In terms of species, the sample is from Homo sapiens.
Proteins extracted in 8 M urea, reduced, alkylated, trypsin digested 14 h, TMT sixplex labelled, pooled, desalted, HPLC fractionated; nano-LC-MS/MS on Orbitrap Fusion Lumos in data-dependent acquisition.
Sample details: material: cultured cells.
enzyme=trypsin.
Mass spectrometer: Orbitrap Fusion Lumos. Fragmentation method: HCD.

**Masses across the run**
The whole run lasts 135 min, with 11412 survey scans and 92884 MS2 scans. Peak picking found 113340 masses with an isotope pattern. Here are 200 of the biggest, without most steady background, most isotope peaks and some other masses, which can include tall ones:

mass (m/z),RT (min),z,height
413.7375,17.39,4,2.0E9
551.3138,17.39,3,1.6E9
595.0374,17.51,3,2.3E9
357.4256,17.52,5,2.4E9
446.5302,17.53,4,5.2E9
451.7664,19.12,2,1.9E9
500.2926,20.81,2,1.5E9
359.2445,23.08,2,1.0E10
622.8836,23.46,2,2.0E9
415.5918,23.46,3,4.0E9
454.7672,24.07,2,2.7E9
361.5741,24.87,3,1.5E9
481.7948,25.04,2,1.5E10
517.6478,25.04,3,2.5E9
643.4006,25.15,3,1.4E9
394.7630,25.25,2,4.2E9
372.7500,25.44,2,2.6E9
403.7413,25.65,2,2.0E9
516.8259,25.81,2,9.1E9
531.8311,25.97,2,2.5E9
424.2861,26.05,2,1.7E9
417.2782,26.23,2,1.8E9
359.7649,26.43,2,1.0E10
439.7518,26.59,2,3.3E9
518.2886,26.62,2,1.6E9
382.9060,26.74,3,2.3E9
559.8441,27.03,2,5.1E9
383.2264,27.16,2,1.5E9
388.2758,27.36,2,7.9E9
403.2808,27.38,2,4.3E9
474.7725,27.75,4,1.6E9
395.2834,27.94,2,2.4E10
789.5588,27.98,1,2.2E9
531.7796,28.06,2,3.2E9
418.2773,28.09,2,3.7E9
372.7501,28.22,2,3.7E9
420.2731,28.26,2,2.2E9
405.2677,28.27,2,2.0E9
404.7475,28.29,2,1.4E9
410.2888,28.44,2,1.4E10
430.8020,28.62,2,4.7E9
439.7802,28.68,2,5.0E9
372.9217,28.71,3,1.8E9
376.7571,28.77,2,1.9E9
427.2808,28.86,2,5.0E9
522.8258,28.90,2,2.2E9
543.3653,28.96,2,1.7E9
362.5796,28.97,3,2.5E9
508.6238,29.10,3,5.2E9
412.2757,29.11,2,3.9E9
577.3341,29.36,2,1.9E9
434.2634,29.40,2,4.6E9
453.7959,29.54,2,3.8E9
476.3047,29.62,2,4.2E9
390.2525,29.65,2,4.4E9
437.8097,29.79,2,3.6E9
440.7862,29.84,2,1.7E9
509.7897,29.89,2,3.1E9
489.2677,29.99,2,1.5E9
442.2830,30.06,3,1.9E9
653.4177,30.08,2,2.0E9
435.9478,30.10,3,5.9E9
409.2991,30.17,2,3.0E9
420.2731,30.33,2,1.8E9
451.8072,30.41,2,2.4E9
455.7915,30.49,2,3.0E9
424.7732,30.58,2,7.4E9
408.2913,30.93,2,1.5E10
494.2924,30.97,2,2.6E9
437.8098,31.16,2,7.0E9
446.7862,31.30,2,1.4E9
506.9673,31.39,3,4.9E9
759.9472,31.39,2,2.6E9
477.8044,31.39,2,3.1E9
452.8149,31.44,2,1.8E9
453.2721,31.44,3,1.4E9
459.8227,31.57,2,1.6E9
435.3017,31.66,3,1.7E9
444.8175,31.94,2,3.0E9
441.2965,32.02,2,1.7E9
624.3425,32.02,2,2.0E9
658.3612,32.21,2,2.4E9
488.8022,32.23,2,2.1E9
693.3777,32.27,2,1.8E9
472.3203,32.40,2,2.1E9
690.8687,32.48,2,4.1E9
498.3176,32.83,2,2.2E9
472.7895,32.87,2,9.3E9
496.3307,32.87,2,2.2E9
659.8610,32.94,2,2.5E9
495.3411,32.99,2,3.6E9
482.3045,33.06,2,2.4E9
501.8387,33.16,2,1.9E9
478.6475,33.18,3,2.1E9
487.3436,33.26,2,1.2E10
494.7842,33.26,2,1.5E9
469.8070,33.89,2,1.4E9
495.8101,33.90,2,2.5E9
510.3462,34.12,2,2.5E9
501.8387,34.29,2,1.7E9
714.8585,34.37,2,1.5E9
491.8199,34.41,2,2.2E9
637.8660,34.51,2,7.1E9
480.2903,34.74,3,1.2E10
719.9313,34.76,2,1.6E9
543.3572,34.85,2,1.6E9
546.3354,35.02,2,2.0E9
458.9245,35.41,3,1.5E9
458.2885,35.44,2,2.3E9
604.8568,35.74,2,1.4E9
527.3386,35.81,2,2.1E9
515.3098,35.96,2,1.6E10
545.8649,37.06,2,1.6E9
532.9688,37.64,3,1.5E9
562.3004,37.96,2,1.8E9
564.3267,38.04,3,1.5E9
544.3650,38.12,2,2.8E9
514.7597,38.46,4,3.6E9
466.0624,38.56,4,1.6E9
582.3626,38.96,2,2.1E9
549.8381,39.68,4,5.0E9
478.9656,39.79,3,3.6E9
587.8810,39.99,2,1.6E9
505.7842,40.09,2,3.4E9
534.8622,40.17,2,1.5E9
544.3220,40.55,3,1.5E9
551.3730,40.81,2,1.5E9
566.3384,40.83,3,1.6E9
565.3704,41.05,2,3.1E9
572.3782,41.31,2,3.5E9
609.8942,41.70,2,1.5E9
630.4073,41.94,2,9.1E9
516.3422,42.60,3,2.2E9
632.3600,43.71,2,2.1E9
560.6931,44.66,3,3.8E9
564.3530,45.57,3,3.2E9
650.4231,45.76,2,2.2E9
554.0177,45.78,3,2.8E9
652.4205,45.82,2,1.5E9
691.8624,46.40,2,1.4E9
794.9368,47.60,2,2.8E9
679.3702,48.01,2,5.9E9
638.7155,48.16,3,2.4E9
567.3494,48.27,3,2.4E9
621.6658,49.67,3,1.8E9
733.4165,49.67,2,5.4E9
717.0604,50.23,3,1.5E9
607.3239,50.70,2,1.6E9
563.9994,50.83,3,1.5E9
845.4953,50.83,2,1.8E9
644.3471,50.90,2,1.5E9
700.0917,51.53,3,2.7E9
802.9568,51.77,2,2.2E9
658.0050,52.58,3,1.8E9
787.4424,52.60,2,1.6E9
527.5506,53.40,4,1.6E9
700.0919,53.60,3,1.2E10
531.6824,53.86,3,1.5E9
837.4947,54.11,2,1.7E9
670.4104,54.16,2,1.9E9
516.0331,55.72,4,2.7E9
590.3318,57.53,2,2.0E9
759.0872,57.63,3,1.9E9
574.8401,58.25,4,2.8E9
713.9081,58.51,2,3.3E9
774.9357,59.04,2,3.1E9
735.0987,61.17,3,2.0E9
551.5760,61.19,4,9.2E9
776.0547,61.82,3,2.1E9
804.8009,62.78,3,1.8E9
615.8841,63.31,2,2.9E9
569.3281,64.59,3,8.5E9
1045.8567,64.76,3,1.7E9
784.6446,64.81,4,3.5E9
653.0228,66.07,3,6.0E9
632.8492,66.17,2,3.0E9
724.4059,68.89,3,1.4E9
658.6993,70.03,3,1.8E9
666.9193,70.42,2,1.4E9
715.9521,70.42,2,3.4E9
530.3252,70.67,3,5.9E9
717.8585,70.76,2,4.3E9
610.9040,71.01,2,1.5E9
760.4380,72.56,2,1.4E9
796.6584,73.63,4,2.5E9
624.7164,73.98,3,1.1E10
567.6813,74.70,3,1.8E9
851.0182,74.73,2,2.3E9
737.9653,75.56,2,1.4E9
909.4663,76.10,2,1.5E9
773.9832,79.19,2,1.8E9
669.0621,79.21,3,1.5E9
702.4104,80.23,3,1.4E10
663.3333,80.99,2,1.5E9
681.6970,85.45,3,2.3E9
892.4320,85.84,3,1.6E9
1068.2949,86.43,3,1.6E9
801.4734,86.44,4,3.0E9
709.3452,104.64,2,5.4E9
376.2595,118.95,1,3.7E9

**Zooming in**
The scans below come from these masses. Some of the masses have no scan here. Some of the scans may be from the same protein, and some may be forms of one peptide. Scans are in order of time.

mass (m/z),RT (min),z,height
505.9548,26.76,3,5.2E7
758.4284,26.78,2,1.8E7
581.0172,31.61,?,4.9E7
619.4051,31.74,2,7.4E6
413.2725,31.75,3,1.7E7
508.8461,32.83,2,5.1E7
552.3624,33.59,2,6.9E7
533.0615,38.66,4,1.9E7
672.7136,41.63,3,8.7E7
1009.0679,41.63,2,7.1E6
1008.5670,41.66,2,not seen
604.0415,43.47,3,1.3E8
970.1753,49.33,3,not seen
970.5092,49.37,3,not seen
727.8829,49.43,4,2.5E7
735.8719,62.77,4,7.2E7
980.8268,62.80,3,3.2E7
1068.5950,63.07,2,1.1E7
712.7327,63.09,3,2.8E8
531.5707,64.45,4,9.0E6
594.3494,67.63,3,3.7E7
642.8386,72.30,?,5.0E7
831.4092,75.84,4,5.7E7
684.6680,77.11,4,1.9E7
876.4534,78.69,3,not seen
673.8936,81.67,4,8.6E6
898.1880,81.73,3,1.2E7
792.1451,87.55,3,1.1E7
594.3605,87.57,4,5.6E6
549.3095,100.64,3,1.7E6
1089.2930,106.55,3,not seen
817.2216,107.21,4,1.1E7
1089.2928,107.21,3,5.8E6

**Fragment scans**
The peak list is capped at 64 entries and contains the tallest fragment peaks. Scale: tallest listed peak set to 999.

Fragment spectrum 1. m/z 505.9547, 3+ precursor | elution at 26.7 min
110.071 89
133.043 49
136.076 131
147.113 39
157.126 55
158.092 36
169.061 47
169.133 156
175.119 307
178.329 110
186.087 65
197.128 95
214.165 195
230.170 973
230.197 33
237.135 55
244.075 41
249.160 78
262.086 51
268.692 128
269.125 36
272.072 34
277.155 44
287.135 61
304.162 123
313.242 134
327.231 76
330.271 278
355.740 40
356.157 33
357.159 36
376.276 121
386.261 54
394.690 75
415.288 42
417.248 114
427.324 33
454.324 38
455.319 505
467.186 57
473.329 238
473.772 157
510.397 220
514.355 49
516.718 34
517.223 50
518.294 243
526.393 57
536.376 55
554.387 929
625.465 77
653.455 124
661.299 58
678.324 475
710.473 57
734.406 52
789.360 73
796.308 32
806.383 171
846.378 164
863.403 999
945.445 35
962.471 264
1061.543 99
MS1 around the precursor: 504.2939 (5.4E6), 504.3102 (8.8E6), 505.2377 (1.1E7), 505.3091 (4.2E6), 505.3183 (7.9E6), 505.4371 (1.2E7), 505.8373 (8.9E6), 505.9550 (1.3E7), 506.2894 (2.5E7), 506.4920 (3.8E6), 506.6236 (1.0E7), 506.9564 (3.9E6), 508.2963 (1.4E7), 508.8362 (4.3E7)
Assigned peaks:
ion	m/z
y1	175.119
y2	304.162
y3	417.248
y4	518.294
y5	678.324
y6	806.383
y7	863.403
y8	962.471
y9	1061.543
b2	455.319
b3	554.387
b4	653.455
b4^2	327.231
b5	710.473
b5^2	355.740
y1-NH3	158.092
y2-NH3	287.135
y5-NH3	661.299
y6-NH3	789.360
y6-H2O^2	394.690
y7-NH3	846.378
y8-NH3	945.445
b3-H2O	536.376
b3-H2O^2	268.692
a1	330.271
a2	427.324
a3	526.393
a4	625.465
internal PV-CO	169.133
internal GQ	186.087
internal PV	197.128
internal C[+57.0215]T-H2O	244.075
internal C[+57.0215]T	262.086
imm(C(cam))	133.043
cleaved tag	230.170
Peptide call: K[+229.1629]PVVGQC[+57.0215]TIER, 99%

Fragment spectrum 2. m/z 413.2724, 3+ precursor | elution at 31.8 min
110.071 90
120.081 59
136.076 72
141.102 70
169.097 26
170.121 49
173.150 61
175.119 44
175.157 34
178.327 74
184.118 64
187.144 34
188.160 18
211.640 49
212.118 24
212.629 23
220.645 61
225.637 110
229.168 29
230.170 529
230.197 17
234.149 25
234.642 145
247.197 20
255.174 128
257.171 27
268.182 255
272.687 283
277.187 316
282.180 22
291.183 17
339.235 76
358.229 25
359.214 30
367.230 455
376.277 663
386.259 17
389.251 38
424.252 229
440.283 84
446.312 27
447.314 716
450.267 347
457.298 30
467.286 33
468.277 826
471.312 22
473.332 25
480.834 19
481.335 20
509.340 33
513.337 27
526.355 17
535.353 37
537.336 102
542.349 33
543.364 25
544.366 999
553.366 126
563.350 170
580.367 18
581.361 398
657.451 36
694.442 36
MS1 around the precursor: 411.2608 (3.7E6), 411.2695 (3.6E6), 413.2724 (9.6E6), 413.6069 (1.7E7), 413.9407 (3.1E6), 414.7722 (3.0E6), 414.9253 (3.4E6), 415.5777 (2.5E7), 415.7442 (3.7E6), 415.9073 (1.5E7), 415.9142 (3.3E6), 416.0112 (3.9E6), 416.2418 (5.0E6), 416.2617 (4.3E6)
Assigned peaks:
ion	m/z
y1	376.277
y2	447.314
y3	544.366
y3^2	272.687
y4	657.451
b1	367.230
b1^2	184.118
b2	468.277
b2^2	234.642
b3	581.361
b3^2	291.183
b4	694.442
y3-H2O	526.355
b2-H2O	450.267
b2-H2O^2	225.637
b3-H2O	563.350
b3-H2O^2	282.180
a1	339.235
a2	440.283
a3	553.366
internal PA-CO	141.102
internal PA	169.097
imm(H)	110.071
cleaved tag	230.170
Peptide call: [+229.1629]-HTIIPAK[+229.1629], 99%

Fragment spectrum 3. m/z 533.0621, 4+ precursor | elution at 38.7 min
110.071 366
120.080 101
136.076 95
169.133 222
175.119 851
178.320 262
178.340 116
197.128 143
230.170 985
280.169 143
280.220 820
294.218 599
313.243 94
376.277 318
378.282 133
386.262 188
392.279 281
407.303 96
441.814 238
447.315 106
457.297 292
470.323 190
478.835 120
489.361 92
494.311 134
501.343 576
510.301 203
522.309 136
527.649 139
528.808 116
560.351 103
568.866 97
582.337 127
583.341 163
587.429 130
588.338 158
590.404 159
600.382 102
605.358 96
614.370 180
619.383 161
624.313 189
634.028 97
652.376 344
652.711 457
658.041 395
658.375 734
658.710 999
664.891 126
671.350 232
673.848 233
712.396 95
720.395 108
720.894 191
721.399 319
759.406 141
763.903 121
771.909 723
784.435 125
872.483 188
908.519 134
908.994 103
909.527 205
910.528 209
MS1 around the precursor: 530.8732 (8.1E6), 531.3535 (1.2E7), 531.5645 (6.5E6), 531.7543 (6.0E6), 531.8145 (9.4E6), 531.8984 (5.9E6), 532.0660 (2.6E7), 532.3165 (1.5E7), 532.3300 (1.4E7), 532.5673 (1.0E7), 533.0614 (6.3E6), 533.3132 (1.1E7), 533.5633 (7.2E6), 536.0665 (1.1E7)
Assigned peaks:
ion	m/z
y1	175.119
y4^2	280.169
y10^2	624.313
y11^2	673.848
y13^2	771.909
b1	587.429
b1^2	294.218
b3^2	392.279
b4^2	441.814
b5^2	470.323
b7^2	614.370
b8^2	664.891
b13^3	652.376
y5-NH3	671.350
y6-NH3	784.435
b7-H2O^2	605.358
p-NH3^4	528.808
cleaved tag	230.170
b13^3 isotope	652.711
Peptide call: [+229.1629]-K[+229.1629]PVVGQC[+57.0215]TIERLDR, 99%

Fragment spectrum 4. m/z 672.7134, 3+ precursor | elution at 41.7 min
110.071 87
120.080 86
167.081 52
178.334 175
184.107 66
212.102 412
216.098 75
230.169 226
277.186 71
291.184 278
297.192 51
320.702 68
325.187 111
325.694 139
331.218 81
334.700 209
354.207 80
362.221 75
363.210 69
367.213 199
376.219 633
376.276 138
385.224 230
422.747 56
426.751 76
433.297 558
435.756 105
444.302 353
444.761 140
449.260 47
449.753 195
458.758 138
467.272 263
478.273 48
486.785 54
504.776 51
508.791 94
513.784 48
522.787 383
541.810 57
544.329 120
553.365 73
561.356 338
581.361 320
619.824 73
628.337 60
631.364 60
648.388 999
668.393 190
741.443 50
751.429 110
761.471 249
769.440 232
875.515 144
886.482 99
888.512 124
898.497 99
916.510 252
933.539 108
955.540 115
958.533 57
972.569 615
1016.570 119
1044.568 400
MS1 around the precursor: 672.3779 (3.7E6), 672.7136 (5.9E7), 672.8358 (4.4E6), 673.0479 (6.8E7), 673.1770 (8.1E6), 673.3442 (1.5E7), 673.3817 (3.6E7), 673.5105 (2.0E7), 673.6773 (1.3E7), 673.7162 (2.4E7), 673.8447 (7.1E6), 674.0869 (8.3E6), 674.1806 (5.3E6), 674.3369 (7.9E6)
Assigned peaks:
ion	m/z
y1	376.276
y2	433.297
y3	561.356
y4	648.388
y5	761.471
y6	875.515
y7	972.569
y7^2	486.785
b1	331.218
b2	444.302
b3	581.361
b3^2	291.184
b4	668.393
b4^2	334.700
b5	769.440
b5^2	385.224
b6	916.510
b6^2	458.758
b7	1044.568
b7^2	522.787
b9^2	628.337
y3-NH3	544.329
y4-NH3	631.364
y7-NH3	955.540
y7-NH3^2	478.273
y8-H2O^2	541.810
b4-H2O^2	325.694
b5-H2O	751.429
b5-H2O^2	376.219
b6-H2O	898.497
b6-H2O^2	449.753
b7-H2O^2	513.784
b9-NH3^2	619.824
a3	553.365
a5	741.443
a6	888.512
a7	1016.570
internal PN-CO	184.107
internal PN	212.102
internal SQ	216.098
internal PNI	325.187
imm(H)	110.071
imm(F)	120.080
cleaved tag	230.169
Peptide call: [+229.1629]-TLHSTFQPNISQGK[+229.1629], 99%

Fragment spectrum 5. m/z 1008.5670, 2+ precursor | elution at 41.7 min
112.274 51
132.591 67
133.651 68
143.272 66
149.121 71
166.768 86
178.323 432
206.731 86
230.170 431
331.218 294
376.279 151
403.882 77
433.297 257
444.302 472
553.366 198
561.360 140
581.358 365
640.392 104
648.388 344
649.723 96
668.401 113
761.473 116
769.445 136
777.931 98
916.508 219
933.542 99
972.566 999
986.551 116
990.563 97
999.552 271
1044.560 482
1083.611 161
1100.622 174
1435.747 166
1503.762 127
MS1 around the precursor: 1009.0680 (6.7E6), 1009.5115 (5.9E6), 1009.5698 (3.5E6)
The same neutral mass as scan 4, at another charge and at about the same time. Recurring here: scan 4's b6, b7, y1, y2, y3, y4, y5 and y7.
Assigned peaks:
ion	m/z
y1	376.279
y2	433.297
y3	561.360
y4	648.388
y5	761.473
y7	972.566
y8	1100.622
y11	1435.747
b1	331.218
b2	444.302
b3	581.358
b4	668.401
b5	769.445
b6	916.508
b7	1044.560
y8-NH3	1083.611
a3	553.366
p-H2O^2	999.552
cleaved tag	230.170
Peptide call: [+229.1629]-TLHSTFQPNISQGK[+229.1629], 99%

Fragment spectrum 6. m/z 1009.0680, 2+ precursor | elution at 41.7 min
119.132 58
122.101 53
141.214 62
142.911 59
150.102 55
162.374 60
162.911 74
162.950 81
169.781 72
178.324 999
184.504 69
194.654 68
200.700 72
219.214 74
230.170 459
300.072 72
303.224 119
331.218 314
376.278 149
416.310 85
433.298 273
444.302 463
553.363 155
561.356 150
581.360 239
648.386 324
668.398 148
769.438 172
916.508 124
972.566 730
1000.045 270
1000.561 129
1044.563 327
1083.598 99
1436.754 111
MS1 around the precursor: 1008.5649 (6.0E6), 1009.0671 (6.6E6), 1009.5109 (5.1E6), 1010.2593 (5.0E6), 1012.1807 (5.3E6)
Assigned peaks:
ion	m/z
y1	376.278
y2	433.298
y3	561.356
y4	648.386
y7	972.566
b1	331.218
b2	444.302
b3	581.360
b4	668.398
b5	769.438
b6	916.508
b7	1044.563
y8-NH3	1083.598
a1	303.224
a2	416.310
a3	553.363
p-NH3^2	1000.045
cleaved tag	230.170
Peptide call: [+229.1629]-TLHSTFQPNISQGK[+229.1629] via the M+1 peak, 99%

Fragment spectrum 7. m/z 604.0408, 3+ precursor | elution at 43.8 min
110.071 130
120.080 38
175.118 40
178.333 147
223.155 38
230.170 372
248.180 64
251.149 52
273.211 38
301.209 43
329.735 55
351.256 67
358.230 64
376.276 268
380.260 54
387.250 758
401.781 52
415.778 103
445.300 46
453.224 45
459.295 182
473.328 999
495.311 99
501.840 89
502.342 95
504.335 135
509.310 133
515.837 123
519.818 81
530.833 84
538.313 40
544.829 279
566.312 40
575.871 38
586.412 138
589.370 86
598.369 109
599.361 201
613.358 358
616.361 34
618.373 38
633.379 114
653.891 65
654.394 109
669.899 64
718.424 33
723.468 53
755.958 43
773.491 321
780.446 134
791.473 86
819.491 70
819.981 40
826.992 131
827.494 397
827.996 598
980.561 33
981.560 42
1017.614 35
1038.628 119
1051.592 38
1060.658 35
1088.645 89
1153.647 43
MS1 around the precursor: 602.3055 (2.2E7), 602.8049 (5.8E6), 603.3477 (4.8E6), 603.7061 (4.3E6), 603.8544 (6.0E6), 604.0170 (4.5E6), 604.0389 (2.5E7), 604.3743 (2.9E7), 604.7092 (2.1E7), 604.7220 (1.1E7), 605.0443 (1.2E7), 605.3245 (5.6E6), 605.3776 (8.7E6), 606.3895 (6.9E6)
Assigned peaks:
ion	m/z
y1	376.276
y2	504.335
y3	633.379
y4	780.446
y6	980.561
y7	1051.592
b1	301.209
b2^2	329.735
b3^2	380.260
b4^2	415.778
b5^2	459.295
b6^2	515.837
b7^2	589.370
b8^2	653.891
a1	273.211
p-NH3^3	598.369
imm(F)	120.080
cleaved tag	230.170
Peptide call: [+229.1629]-AK[+229.1629]TASLFEQK[+229.1629], 99%

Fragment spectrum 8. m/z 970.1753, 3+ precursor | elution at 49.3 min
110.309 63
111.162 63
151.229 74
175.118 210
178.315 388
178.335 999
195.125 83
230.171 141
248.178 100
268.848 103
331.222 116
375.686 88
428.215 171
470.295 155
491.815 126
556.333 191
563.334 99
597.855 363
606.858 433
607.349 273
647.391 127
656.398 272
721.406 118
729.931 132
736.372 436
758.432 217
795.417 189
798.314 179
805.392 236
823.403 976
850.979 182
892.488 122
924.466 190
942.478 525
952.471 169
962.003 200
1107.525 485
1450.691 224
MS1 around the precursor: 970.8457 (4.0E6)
Assigned peaks:
ion	m/z
y1	175.118
y6	798.314
y9	1107.525
y13	1450.691
b4^2	470.295
b6^2	556.333
b7^2	606.858
b8^2	656.398
b9^2	729.931
b10^2	758.432
b12^2	850.979
b7-H2O^2	597.855
b8-H2O^2	647.391
b9-NH3^2	721.406
b13-H2O^2	892.488
cleaved tag	230.171
Peptide call: [+229.1629]-QK[+229.1629]HSATTVFGANTPIVSC[+57.0215]NFDR, 90%

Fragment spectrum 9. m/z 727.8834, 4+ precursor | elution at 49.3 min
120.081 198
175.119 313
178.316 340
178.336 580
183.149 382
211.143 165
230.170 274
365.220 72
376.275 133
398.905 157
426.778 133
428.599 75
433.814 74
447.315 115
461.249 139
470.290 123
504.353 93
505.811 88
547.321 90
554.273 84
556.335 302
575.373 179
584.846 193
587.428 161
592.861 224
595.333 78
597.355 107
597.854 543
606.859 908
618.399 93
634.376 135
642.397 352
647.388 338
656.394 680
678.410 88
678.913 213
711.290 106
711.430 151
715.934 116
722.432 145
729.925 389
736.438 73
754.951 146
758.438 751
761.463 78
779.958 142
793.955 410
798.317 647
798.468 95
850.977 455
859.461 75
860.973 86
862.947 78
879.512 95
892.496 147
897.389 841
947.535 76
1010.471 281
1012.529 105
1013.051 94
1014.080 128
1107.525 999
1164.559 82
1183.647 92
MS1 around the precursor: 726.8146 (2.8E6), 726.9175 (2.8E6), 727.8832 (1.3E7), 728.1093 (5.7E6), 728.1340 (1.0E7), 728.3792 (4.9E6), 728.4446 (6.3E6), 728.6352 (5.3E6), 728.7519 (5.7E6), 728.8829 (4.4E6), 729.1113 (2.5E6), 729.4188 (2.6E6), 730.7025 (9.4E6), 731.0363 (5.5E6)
The same neutral mass as scan 8, in a different charge state and at about the same time. Recurring here: that scan's b7^2, b8^2, b9^2, b10^2, b12^2, y1, y6 and y9.
Assigned peaks:
ion	m/z
y1	175.119
y5	711.290
y6	798.317
y7	897.389
y8	1010.471
y9	1107.525
b3^2	426.778
b4^2	470.290
b5^2	505.811
b6^2	556.335
b7^2	606.859
b8^2	656.394
b9^2	729.925
b10^2	758.438
b11^2	793.955
b12^2	850.977
b7-H2O^2	597.854
b8-H2O^2	647.388
b13-H2O^2	892.496
internal PI-CO	183.149
internal PI	211.143
imm(F)	120.081
cleaved tag	230.170
Peptide call: [+229.1629]-QK[+229.1629]HSATTVFGANTPIVSC[+57.0215]NFDR, 99%

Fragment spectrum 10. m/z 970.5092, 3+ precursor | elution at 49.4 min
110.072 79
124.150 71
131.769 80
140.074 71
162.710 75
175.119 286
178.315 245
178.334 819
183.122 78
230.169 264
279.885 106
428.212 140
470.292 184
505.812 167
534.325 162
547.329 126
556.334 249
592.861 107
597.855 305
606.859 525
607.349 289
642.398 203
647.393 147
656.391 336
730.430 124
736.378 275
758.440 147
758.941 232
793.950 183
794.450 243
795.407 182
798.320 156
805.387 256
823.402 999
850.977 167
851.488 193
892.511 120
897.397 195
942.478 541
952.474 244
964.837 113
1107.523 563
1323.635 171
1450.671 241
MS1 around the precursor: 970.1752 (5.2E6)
Assigned peaks:
ion	m/z
y1	175.119
y6	798.320
y7	897.397
y9	1107.523
y13	1450.671
b4^2	470.292
b5^2	505.812
b6^2	556.334
b7^2	606.859
b8^2	656.391
b10^2	758.440
b11^2	793.950
b12^2	850.977
b6-H2O^2	547.329
b7-H2O^2	597.855
b8-H2O^2	647.393
imm(H)	110.072
cleaved tag	230.169
b10^2 isotope	758.941
b11^2 isotope	794.450
Peptide call: [+229.1629]-QK[+229.1629]HSATTVFGANTPIVSC[+57.0215]NFDR via the M+1 peak, 99%

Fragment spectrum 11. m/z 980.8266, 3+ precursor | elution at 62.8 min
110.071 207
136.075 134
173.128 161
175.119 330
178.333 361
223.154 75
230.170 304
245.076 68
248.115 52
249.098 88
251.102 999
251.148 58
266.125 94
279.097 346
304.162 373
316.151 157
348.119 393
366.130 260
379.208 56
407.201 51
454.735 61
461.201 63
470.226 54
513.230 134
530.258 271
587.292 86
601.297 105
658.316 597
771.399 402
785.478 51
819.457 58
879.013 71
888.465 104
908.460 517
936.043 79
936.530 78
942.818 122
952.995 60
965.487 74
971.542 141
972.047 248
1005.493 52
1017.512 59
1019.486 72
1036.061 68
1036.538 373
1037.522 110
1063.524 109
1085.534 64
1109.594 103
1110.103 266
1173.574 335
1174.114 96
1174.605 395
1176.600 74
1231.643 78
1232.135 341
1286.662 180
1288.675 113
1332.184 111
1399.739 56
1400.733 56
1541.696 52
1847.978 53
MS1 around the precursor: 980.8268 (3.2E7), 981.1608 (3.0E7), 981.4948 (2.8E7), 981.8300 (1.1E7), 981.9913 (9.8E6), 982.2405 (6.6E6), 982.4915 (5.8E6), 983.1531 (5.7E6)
Assigned peaks:
ion	m/z
y1	175.119
y2	304.162
y4	530.258
y5	601.297
y6	658.316
y7	771.399
y8	908.460
y8^2	454.735
y9	1036.538
y10	1173.574
y10^2	587.292
y11	1286.662
y12	1399.739
y13^2	879.013
y14^2	936.043
y15^2	971.542
y16^2	1036.061
y17^2	1109.594
y18^2	1174.114
y19^2	1231.643
b2	279.097
b3	366.130
b14^2	952.995
b16^2	1085.534
y4-NH3	513.230
y9-NH3	1019.486
b3-H2O	348.119
b4-H2O	461.201
a2	251.102
internal LH-CO	223.154
internal DE	245.076
internal LH	251.148
internal HQ	266.125
internal SLD	316.151
internal LHQ	379.208
imm(H)	110.071
imm(Y)	136.075
cleaved tag	230.170
y15^2 isotope	972.047
y17^2 isotope	1110.103
y12 isotope	1400.733
Peptide call: DYSLDEFEANK[+229.1629]ILHQHLGAPEER, 99%

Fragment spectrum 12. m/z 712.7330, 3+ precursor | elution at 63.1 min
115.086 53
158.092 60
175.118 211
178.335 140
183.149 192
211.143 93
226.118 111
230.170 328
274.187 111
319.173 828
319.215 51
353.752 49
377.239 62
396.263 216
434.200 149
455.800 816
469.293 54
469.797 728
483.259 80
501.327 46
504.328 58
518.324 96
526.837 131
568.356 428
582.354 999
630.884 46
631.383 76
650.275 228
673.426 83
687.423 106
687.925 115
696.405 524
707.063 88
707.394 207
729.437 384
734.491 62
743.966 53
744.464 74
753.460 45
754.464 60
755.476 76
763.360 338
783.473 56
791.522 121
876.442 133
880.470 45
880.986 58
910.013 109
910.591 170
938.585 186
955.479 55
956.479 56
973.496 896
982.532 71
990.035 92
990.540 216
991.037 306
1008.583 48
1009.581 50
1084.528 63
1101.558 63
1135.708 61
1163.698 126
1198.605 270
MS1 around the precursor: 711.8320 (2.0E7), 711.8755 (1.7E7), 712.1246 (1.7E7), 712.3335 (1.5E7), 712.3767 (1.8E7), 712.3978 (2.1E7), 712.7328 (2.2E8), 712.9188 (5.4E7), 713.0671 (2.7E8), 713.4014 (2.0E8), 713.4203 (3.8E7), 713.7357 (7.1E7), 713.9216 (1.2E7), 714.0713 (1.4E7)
Assigned peaks:
ion	m/z
y1	175.118
y3	319.173
y4	434.200
y6	650.275
y7	763.360
y8	876.442
y9	973.496
y10	1101.558
y11	1198.605
b1	377.239
b2	734.491
b3	791.522
b3^2	396.263
b4	938.585
b4^2	469.797
b5^2	518.324
b6	1163.698
b6^2	582.354
b7^2	630.884
b8^2	687.423
b9^2	743.966
y1-NH3	158.092
y9-H2O	955.479
y10-NH3	1084.528
a4	910.591
a6	1135.708
p-NH3^3	707.063
internal PI-CO	183.149
internal PI	211.143
internal PQ	226.118
cleaved tag	230.170
b8^2 isotope	687.925
p-NH3^3 isotope	707.394
b9^2 isotope	744.464
y9-H2O isotope	956.479
Peptide call: [+229.1629]-FK[+229.1629]GFPQPILSEDGSR, 99%

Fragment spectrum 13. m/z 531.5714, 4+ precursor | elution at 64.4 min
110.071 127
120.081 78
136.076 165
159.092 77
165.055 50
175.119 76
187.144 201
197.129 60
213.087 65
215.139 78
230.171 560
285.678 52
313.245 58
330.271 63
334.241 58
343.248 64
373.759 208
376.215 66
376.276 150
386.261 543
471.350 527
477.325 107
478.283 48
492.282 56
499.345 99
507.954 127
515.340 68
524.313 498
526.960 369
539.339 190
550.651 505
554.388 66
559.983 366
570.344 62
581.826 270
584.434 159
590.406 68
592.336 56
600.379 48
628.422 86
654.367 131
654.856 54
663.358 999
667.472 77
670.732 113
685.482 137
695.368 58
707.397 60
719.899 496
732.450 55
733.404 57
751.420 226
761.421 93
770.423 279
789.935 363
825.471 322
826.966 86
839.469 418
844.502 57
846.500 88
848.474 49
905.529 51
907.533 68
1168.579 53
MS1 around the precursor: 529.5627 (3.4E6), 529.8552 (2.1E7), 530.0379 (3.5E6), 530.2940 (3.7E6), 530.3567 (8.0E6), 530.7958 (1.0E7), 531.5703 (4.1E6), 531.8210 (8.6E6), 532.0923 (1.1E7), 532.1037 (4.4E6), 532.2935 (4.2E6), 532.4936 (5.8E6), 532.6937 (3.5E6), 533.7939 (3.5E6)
Assigned peaks:
ion	m/z
y1	376.276
y2	477.325
y3	590.406
y4^2	373.759
y6^2	524.313
y7^2	581.826
y8^2	663.358
y9^2	719.899
y10^2	770.423
y11^2	826.966
y12^3	670.732
b2	471.350
b3	584.434
b4	685.482
b4^2	343.248
y10-H2O^2	761.421
b4-H2O	667.472
b4-H2O^2	334.241
internal LT-CO	187.144
internal LT-H2O	197.129
internal LT	215.139
imm(Y)	136.076
imm(W)	159.092
cleaved tag	230.171
Peptide call: IK[+229.1629]LTIYDWDRLTK[+229.1629], 99%

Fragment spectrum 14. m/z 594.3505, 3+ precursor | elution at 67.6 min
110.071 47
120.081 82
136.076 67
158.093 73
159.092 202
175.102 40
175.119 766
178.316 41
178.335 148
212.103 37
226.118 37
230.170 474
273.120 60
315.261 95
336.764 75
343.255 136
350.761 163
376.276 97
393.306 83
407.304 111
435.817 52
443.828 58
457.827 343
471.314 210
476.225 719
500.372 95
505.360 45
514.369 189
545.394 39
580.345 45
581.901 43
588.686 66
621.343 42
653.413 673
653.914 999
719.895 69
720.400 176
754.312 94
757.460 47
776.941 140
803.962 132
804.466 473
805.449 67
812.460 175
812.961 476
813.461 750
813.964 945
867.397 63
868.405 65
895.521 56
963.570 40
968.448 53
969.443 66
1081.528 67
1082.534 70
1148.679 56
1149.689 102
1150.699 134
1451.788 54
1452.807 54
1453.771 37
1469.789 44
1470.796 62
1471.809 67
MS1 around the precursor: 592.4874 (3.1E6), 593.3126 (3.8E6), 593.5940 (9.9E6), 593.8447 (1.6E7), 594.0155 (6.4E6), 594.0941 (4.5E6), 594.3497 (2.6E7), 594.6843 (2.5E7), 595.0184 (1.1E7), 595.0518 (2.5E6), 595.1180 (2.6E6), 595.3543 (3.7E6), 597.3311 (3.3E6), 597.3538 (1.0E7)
Assigned peaks:
ion	m/z
y1	175.119
y3	476.225
y5	754.312
y6	867.397
y7	968.448
y8	1081.528
y9^2	719.895
b1	343.255
b2^2	350.761
b3^2	407.304
b4^2	457.827
b5^2	514.369
b7^2	653.413
b9^2	803.962
y1-NH3	158.093
y2-NH3	273.120
b5-H2O^2	505.360
a1	315.261
imm(Y)	136.076
imm(W)	159.092
cleaved tag	230.170
b7^2 isotope	653.914
y6 isotope	868.405
y8 isotope	1082.534
Peptide call: [+229.1629]-IK[+229.1629]LTIYDWDR, 99%

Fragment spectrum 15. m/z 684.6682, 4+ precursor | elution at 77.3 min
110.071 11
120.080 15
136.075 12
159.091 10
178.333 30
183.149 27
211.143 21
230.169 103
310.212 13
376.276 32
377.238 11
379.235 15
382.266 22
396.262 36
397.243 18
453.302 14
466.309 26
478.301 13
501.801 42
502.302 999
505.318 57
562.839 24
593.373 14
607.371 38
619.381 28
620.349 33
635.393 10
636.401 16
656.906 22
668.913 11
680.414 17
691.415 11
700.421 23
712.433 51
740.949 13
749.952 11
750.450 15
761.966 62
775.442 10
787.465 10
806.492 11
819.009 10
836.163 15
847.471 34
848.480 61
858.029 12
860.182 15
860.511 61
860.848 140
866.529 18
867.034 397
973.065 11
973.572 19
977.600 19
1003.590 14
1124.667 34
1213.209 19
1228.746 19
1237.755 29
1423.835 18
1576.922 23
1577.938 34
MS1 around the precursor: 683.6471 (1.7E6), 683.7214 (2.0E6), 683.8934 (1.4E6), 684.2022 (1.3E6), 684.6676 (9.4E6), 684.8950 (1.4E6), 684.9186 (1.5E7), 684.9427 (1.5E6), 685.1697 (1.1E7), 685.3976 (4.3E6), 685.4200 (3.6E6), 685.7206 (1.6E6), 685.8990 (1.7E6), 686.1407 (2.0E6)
Assigned peaks:
ion	m/z
y1	376.276
y2	505.318
y3	620.349
y4	977.600
y5	1124.667
y5^2	562.839
y6	1237.755
y6^2	619.381
y7^2	668.913
y8^2	712.433
y9^2	761.966
y11^2	867.034
y13^2	973.065
b1	377.238
b3^2	396.262
b5	1003.590
b5^2	502.302
b7^2	607.371
b8^2	656.906
b9^2	700.421
b10^2	749.952
b11^2	806.492
b15^3	787.465
y11-H2O^2	858.029
b9-H2O^2	691.415
b10-H2O^2	740.949
p-NH3^4	680.414
internal PI-CO	183.149
internal PI	211.143
internal PIV	310.212
internal PIVS	397.243
imm(F)	120.080
cleaved tag	230.169
b10^2 isotope	750.450
y13^2 isotope	973.572
Peptide call: [+229.1629]-FGK[+229.1629]PDPIVSVIFK[+229.1629]DEK[+229.1629], 99%

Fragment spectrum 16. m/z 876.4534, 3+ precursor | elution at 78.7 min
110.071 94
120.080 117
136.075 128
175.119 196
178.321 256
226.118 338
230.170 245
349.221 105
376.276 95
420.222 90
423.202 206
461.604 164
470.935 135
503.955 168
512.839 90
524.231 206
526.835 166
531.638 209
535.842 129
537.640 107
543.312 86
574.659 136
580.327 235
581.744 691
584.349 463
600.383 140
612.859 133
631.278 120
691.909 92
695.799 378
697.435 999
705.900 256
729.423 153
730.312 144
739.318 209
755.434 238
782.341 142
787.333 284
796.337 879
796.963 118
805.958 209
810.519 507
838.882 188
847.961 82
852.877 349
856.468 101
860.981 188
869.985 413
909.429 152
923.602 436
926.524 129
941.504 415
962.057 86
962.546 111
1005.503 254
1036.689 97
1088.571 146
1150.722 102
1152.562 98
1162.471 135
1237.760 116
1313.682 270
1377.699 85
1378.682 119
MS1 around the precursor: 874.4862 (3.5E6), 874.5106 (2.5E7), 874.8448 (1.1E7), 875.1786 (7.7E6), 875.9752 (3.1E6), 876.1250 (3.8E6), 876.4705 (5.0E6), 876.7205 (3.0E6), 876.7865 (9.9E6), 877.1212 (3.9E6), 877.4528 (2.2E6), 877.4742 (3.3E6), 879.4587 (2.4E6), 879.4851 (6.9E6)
Assigned peaks:
ion	m/z
y1	175.119
y6	600.383
y7	697.435
y7^2	349.221
y8	810.519
y9	923.602
y10	1036.689
y11	1150.722
y12	1237.760
b5^2	423.202
b7^2	524.231
b8	1162.471
b8^2	581.744
b9^2	631.278
b10^2	695.799
b11^2	739.318
b12^2	796.337
b13^2	852.877
b14^2	909.429
b11-H2O^2	730.312
b12-H2O^2	787.333
internal PAG	226.118
cleaved tag	230.170
Peptide call: [+229.1629]-DRDNDSDDVESNLLLPAGIALR, 99%

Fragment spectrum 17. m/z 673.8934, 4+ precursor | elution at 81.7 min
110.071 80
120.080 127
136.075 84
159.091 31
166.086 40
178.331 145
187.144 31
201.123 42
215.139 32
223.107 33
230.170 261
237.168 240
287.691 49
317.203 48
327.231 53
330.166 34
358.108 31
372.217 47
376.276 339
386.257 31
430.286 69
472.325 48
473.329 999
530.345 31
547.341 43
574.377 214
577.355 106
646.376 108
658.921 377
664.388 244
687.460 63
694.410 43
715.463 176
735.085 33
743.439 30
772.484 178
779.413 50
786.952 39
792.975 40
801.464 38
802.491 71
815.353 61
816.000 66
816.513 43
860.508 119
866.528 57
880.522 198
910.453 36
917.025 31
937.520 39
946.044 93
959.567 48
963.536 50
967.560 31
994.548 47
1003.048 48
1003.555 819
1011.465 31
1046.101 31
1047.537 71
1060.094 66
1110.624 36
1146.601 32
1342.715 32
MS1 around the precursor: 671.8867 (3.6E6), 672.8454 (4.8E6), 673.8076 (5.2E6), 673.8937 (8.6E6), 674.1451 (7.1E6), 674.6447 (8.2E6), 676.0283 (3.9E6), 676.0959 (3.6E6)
Assigned peaks:
ion	m/z
y1	376.276
y2	473.329
y2^2	237.168
y3	574.377
y3^2	287.691
y4	687.460
y5	802.491
y12^2	917.025
b1	317.203
b2	430.286
b3	577.355
b4	664.388
b6	860.508
b8^2	658.921
b9^2	715.463
b10^2	772.484
b11^2	816.000
b12^2	880.522
b13^2	946.044
b14^2	1003.555
b15^2	1060.094
b16^2	1110.624
b4-H2O	646.376
b13-NH3^2	937.520
b14-H2O^2	994.548
internal IT-CO	187.144
internal IT	215.139
internal DIT	330.166
imm(F)	120.080
cleaved tag	230.170
Peptide call: [+229.1629]-SIFSPVVK[+229.1629]LNSEMDITPK[+229.1629], 99%

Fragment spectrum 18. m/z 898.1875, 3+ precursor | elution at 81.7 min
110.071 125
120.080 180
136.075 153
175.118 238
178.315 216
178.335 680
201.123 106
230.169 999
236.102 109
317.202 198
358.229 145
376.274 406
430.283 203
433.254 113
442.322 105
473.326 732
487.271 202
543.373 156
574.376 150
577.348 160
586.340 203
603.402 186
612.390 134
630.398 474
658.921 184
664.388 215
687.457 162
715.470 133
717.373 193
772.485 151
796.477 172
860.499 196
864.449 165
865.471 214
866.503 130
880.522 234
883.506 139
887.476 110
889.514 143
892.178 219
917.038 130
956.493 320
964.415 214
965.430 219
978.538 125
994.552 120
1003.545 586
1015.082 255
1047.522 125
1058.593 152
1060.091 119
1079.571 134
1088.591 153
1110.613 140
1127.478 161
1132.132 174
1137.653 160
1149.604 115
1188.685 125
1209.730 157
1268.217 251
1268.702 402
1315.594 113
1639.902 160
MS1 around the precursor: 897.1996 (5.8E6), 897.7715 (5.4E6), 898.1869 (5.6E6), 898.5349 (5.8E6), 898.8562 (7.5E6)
Same neutral mass as scan 17, in a different charge state and at about the same time. Recurring here: scan 17's b14^2, b15^2, b16^2, y1, y2, y3, y4 and y12^2.
Assigned peaks:
ion	m/z
y1	376.274
y2	473.326
y3	574.376
y4	687.457
y8	1149.604
y12^2	917.038
y14^2	1015.082
y15^2	1058.593
y16^2	1132.132
y17^2	1188.685
b1	317.202
b2	430.283
b3	577.348
b4	664.388
b6	860.499
b8^2	658.921
b9^2	715.470
b10^2	772.485
b12^2	880.522
b14^2	1003.545
b15^2	1060.091
b16^2	1110.613
b14-H2O^2	994.552
p-H2O^3	892.178
imm(F)	120.080
cleaved tag	230.169
Peptide call: [+229.1629]-SIFSPVVK[+229.1629]LNSEMDITPK[+229.1629], 99%

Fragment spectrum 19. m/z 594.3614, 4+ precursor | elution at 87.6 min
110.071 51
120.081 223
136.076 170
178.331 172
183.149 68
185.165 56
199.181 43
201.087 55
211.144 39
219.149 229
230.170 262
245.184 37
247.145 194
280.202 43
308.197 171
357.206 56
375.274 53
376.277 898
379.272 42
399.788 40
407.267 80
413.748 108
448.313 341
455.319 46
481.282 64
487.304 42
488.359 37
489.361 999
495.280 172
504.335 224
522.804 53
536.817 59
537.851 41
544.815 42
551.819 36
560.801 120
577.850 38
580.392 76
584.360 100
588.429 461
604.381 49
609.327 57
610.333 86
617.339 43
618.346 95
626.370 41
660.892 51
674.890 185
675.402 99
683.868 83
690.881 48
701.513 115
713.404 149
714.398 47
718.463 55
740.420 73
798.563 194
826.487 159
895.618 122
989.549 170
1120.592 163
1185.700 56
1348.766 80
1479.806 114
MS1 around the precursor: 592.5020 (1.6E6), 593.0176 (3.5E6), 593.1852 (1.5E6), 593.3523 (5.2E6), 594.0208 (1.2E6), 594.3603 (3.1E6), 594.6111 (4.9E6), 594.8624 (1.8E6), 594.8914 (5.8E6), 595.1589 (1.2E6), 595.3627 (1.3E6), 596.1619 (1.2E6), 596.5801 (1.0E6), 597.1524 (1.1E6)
Assigned peaks:
ion	m/z
y1	376.277
y2	489.361
y2^2	245.184
y3	588.429
y4	701.513
y5	798.563
y5^2	399.788
y6	895.618
y6^2	448.313
b2	247.145
b7^2	536.817
b8	1185.700
b9	1348.766
b9^2	674.890
b10	1479.806
a2	219.149
internal LP-CO	183.149
internal LP	211.144
internal PPL	308.197
internal PPLV	407.267
internal PK[+229.1629]	455.319
internal PK[+229.1629]E	584.360
internal PK[+229.1629]EE	713.404
internal PK[+229.1629]EEL	826.487
internal PK[+229.1629]EELY	989.549
imm(F)	120.081
imm(Y)	136.076
cleaved tag	230.170
Peptide call: VFLPK[+229.1629]EELYMPPLVIK[+229.1629], 99%

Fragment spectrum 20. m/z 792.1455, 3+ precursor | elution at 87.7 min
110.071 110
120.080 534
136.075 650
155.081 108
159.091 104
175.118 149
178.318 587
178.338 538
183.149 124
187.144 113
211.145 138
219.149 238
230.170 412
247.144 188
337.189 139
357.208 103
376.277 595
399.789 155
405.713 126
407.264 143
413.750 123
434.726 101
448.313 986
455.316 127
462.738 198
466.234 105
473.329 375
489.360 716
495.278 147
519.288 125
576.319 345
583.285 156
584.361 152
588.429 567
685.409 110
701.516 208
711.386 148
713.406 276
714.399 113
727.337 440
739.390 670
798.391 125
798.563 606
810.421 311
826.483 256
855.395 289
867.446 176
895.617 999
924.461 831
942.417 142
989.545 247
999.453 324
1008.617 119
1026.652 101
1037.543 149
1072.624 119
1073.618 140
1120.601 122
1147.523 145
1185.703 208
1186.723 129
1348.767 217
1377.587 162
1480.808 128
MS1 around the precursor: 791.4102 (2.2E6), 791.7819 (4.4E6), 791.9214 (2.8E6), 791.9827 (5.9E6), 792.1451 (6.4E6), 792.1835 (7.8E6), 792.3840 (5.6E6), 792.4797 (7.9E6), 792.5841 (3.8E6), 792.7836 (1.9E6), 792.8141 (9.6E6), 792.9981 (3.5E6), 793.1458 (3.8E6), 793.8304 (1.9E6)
The same neutral mass as scan 19, in a different charge state and at about the same time. The peaks in common include that scan's y1, y2, y3, y4, y5, y5^2, y6 and y6^2.
Assigned peaks:
ion	m/z
y1	376.277
y2	489.360
y3	588.429
y4	701.516
y5	798.563
y5^2	399.789
y6	895.617
y6^2	448.313
y7	1026.652
b2	247.144
b7	1072.624
b8	1185.703
b9	1348.767
b8-H2O^2	584.361
a2	219.149
internal LP-CO	183.149
internal LP	211.145
internal PPLV	407.264
internal PK[+229.1629]	455.316
internal PK[+229.1629]EE	713.406
internal PK[+229.1629]EEL	826.483
internal PK[+229.1629]EELY	989.545
imm(F)	120.080
imm(Y)	136.075
cleaved tag	230.170
b7 isotope	1073.618
Peptide call: VFLPK[+229.1629]EELYMPPLVIK[+229.1629], 99%

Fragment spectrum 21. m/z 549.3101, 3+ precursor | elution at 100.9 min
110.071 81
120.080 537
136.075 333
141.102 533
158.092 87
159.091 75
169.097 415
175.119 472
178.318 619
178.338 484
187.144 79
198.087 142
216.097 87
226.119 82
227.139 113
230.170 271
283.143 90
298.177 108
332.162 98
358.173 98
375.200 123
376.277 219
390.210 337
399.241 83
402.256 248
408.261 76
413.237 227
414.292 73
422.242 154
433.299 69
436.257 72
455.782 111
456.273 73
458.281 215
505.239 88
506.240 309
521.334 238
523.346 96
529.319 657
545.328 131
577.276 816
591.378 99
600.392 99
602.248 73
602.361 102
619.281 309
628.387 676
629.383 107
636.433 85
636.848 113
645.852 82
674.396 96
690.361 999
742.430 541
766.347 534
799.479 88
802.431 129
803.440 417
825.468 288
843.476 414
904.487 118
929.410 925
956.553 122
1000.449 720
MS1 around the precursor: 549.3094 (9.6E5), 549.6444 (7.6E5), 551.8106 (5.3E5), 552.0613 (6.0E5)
Assigned peaks:
ion	m/z
y1	175.119
y3	375.200
y4	506.240
y5	577.276
y6	690.361
y7	803.440
y8	904.487
b2	458.281
b3	529.319
b4	628.387
b5	742.430
b6	843.476
y1-NH3	158.092
y3-NH3	358.173
b6-H2O	825.468
a4	600.392
cleaved tag	230.170
Peptide call: [+229.1629]-LDAVNTLLAMAER, 99%

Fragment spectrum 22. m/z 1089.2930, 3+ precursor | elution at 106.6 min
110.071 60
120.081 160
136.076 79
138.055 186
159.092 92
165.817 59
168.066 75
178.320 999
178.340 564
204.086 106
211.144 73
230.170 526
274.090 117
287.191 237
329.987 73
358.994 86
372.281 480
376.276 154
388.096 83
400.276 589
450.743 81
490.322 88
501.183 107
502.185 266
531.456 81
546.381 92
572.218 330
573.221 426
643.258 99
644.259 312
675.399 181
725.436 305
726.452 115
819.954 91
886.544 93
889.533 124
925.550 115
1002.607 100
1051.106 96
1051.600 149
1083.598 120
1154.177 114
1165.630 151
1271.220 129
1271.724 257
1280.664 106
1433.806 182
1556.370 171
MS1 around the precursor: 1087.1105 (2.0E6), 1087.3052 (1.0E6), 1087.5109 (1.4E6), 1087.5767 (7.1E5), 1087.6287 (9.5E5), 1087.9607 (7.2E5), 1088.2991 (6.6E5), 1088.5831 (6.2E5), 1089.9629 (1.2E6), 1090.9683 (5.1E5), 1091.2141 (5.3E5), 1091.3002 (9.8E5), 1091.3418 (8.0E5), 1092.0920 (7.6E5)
Assigned peaks:
ion	m/z
y1	376.276
y2	490.322
y4	675.399
y6	889.533
y8	1165.630
y9	1280.664
y12^2	925.550
y17^2	1154.177
y19^2	1271.220
y22^2	1433.806
b1	287.191
b2	400.276
b5	725.436
b16^2	1051.106
a2	372.281
p-NH3^3	1083.598
imm(F)	120.081
cleaved tag	230.170
b16^2 isotope	1051.600
y19^2 isotope	1271.724
Peptide call: [+229.1629]-GIPLDFSSSLGIIVK[+229.1629]DFETIGQNK[+229.1629], 90%

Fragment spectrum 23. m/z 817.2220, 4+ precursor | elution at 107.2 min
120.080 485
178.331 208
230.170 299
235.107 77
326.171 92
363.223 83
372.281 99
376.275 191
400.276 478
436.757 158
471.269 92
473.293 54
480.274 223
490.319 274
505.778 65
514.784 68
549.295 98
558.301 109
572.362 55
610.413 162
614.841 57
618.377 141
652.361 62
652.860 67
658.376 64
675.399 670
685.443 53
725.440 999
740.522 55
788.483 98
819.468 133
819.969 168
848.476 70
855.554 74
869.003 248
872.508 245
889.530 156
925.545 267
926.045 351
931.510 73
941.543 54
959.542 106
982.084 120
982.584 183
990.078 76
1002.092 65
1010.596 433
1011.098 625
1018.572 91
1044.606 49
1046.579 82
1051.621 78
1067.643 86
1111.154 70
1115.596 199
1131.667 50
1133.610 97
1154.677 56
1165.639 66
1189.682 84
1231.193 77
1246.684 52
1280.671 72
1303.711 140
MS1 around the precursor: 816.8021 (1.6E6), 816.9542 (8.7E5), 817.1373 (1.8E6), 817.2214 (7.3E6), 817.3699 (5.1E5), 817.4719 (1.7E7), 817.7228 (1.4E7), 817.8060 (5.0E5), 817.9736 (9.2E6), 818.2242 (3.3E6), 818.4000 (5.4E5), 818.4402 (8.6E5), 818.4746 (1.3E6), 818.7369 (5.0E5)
The same neutral mass as scan 22, in a different charge state. The peaks in common include scan 22's b5, y1, y2, y4, y6, y8, y9 and y12^2.
Assigned peaks:
ion	m/z
y1	376.275
y2	490.319
y3	618.377
y4	675.399
y5	788.483
y6	889.530
y7	1018.572
y8	1165.639
y9	1280.671
y10^2	819.468
y11^2	869.003
y12^2	925.545
y13^2	982.084
y14^2	1010.596
b2	400.276
b4	610.413
b5	725.440
b6	872.508
b7	959.542
b8	1046.579
b9	1133.610
b10	1246.684
b11	1303.711
y2-NH3	473.293
y4-NH3	658.376
y6-NH3^2	436.757
y14-NH3^2	1002.092
b9-H2O	1115.596
b19-NH3^2	1231.193
a2	372.281
internal FS	235.107
internal PLD	326.171
internal VK[+229.1629]D	572.362
internal IVK[+229.1629]D	685.443
imm(F)	120.080
cleaved tag	230.170
y10^2 isotope	819.969
y12^2 isotope	926.045
y13^2 isotope	982.584
y14^2 isotope	1011.098
Peptide call: [+229.1629]-GIPLDFSSSLGIIVK[+229.1629]DFETIGQNK[+229.1629], 99%

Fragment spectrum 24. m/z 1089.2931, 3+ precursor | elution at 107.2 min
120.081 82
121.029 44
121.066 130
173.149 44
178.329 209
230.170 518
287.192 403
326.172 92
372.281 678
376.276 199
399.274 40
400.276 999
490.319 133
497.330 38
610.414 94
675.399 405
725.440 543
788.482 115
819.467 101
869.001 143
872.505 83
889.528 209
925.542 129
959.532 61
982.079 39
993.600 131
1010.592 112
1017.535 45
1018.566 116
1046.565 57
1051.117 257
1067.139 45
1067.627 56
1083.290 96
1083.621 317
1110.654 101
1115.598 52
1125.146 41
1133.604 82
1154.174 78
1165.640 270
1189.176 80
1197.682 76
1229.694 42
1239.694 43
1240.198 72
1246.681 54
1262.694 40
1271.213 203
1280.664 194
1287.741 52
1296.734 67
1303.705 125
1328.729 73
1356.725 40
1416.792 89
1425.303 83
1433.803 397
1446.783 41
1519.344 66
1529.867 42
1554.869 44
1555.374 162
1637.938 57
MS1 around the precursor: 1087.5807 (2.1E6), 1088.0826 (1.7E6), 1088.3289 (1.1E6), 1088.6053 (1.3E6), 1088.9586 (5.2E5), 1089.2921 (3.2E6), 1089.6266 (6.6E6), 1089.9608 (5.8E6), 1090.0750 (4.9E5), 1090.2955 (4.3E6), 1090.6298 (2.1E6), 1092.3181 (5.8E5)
Same precursor as scan 22. Recurring here: scan 22's y4, y6, y8, y9, y12^2, y17^2, y19^2 and y22^2.
Assigned peaks:
ion	m/z
y1	376.276
y2	490.319
y4	675.399
y5	788.482
y6	889.528
y7	1018.566
y8	1165.640
y9	1280.664
y10	1637.938
y10^2	819.467
y11^2	869.001
y12^2	925.542
y13^2	982.079
y14^2	1010.592
y15^2	1067.139
y16^2	1110.654
y17^2	1154.174
y18^2	1197.682
y19^2	1271.213
y20^2	1328.729
y22^2	1433.803
b1	287.192
b2	400.276
b3	497.330
b4	610.414
b5	725.440
b6	872.505
b7	959.532
b8	1046.565
b9	1133.604
b10	1246.681
b11	1303.705
b12	1416.792
b13	1529.867
b15^2	993.600
b16^2	1051.117
b18^2	1189.176
b19^2	1239.694
y19-NH3^2	1262.694
y22-NH3^2	1425.303
b9-H2O	1115.598
b20-NH3^2	1287.741
a2	372.281
p-H2O^3	1083.290
p-NH3^3	1083.621
internal PLD	326.172
imm(F)	120.081
cleaved tag	230.170
b19^2 isotope	1240.198
Peptide call: [+229.1629]-GIPLDFSSSLGIIVK[+229.1629]DFETIGQNK[+229.1629], 99%

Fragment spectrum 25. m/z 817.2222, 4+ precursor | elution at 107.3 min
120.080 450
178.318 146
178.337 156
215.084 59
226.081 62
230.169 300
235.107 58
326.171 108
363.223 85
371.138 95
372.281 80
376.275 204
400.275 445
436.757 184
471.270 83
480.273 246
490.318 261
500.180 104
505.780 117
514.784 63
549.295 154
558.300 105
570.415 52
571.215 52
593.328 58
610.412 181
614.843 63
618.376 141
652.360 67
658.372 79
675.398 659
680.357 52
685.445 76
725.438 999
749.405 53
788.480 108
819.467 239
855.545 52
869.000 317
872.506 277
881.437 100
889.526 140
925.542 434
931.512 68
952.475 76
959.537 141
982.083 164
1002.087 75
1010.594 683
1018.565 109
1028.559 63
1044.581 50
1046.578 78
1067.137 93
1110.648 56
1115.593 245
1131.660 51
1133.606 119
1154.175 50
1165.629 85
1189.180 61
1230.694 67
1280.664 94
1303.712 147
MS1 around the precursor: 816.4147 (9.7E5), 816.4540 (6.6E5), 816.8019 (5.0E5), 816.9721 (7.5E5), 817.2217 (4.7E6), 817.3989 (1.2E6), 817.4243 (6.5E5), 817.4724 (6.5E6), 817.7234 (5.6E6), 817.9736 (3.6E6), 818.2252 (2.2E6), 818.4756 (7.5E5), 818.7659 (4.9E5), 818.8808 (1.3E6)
The same precursor as scan 23 and at about the same time. Recurring here: scan 23's y7, y8, y9, y10^2, y11^2, y12^2, y13^2 and y14^2.
Assigned peaks:
ion	m/z
y1	376.275
y2	490.318
y3	618.376
y4	675.398
y5	788.480
y6	889.526
y7	1018.565
y8	1165.629
y9	1280.664
y10^2	819.467
y11^2	869.000
y12^2	925.542
y13^2	982.083
y14^2	1010.594
y15^2	1067.137
y16^2	1110.648
y17^2	1154.175
b2	400.275
b4	610.412
b5	725.438
b6	872.506
b7	959.537
b8	1046.578
b9	1133.606
b11	1303.712
b18^2	1189.180
y4-NH3	658.372
y6-NH3^2	436.757
y14-NH3^2	1002.087
b8-H2O	1028.559
b9-H2O	1115.593
b19-H2O^2	1230.694
a2	372.281
internal FS	235.107
internal PLD	326.171
internal IVK[+229.1629]	570.415
internal IVK[+229.1629]D	685.445
internal K[+229.1629]DFE	749.405
imm(F)	120.080
cleaved tag	230.169
Peptide call: [+229.1629]-GIPLDFSSSLGIIVK[+229.1629]DFETIGQNK[+229.1629], 99%

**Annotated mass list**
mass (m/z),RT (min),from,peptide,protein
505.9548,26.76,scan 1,K[+229.1629]PVVGQC[+57.0215]TIER,MYOF
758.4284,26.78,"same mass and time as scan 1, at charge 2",K[+229.1629]PVVGQC[+57.0215]TIER,MYOF
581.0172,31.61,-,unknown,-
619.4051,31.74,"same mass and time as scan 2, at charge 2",[+229.1629]-HTIIPAK[+229.1629],MYOF
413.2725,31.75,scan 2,[+229.1629]-HTIIPAK[+229.1629],MYOF
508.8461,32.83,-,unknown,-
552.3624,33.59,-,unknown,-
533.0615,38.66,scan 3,[+229.1629]-K[+229.1629]PVVGQC[+57.0215]TIERLDR,MYOF
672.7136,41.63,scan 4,[+229.1629]-TLHSTFQPNISQGK[+229.1629],MYOF
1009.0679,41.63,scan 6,[+229.1629]-TLHSTFQPNISQGK[+229.1629] via the M+1 peak,MYOF
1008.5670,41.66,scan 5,[+229.1629]-TLHSTFQPNISQGK[+229.1629],MYOF
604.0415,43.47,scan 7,[+229.1629]-AK[+229.1629]TASLFEQK[+229.1629],MYOF
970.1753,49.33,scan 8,[+229.1629]-QK[+229.1629]HSATTVFGANTPIVSC[+57.0215]NFDR,MYOF
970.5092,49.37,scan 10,[+229.1629]-QK[+229.1629]HSATTVFGANTPIVSC[+57.0215]NFDR via the M+1 peak,MYOF
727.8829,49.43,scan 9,[+229.1629]-QK[+229.1629]HSATTVFGANTPIVSC[+57.0215]NFDR,MYOF
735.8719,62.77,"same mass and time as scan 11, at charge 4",DYSLDEFEANK[+229.1629]ILHQHLGAPEER,MYOF
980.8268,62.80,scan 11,DYSLDEFEANK[+229.1629]ILHQHLGAPEER,MYOF
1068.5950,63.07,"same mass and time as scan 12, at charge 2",[+229.1629]-FK[+229.1629]GFPQPILSEDGSR,MYOF
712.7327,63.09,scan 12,[+229.1629]-FK[+229.1629]GFPQPILSEDGSR,MYOF
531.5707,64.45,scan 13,IK[+229.1629]LTIYDWDRLTK[+229.1629],MYOF
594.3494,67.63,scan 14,[+229.1629]-IK[+229.1629]LTIYDWDR,MYOF
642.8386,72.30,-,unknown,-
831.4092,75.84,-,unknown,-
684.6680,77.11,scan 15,[+229.1629]-FGK[+229.1629]PDPIVSVIFK[+229.1629]DEK[+229.1629],MYOF
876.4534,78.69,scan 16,[+229.1629]-DRDNDSDDVESNLLLPAGIALR,MYOF
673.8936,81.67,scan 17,[+229.1629]-SIFSPVVK[+229.1629]LNSEMDITPK[+229.1629],MYOF
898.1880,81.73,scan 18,[+229.1629]-SIFSPVVK[+229.1629]LNSEMDITPK[+229.1629],MYOF
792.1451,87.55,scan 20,VFLPK[+229.1629]EELYMPPLVIK[+229.1629],MYOF
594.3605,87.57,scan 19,VFLPK[+229.1629]EELYMPPLVIK[+229.1629],MYOF
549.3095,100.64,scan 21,[+229.1629]-LDAVNTLLAMAER,MYOF
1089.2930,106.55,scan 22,[+229.1629]-GIPLDFSSSLGIIVK[+229.1629]DFETIGQNK[+229.1629],MYOF
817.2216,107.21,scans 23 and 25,[+229.1629]-GIPLDFSSSLGIIVK[+229.1629]DFETIGQNK[+229.1629],MYOF
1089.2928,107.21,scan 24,[+229.1629]-GIPLDFSSSLGIIVK[+229.1629]DFETIGQNK[+229.1629],MYOF

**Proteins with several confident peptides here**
- Scans 1, 2, 3, 4, 5, 6, 7, 8, 9, 10, 11, 12, 13, 14, 15, 16, 17, 18, 19, 20, 21, 22, 23, 24 and 25: 16 peptides of Myoferlin (MYOF, Q9NZM1). These scans cover residues 17-32, 56-79, 335-356, 438-450, 654-666, 1114-1135, 1230-1247, 1361-1376, 1386-1399, 1683-1697, 1704-1726, 1746-1759, 1908-1914 and 1935-1944 of its 2061 residues.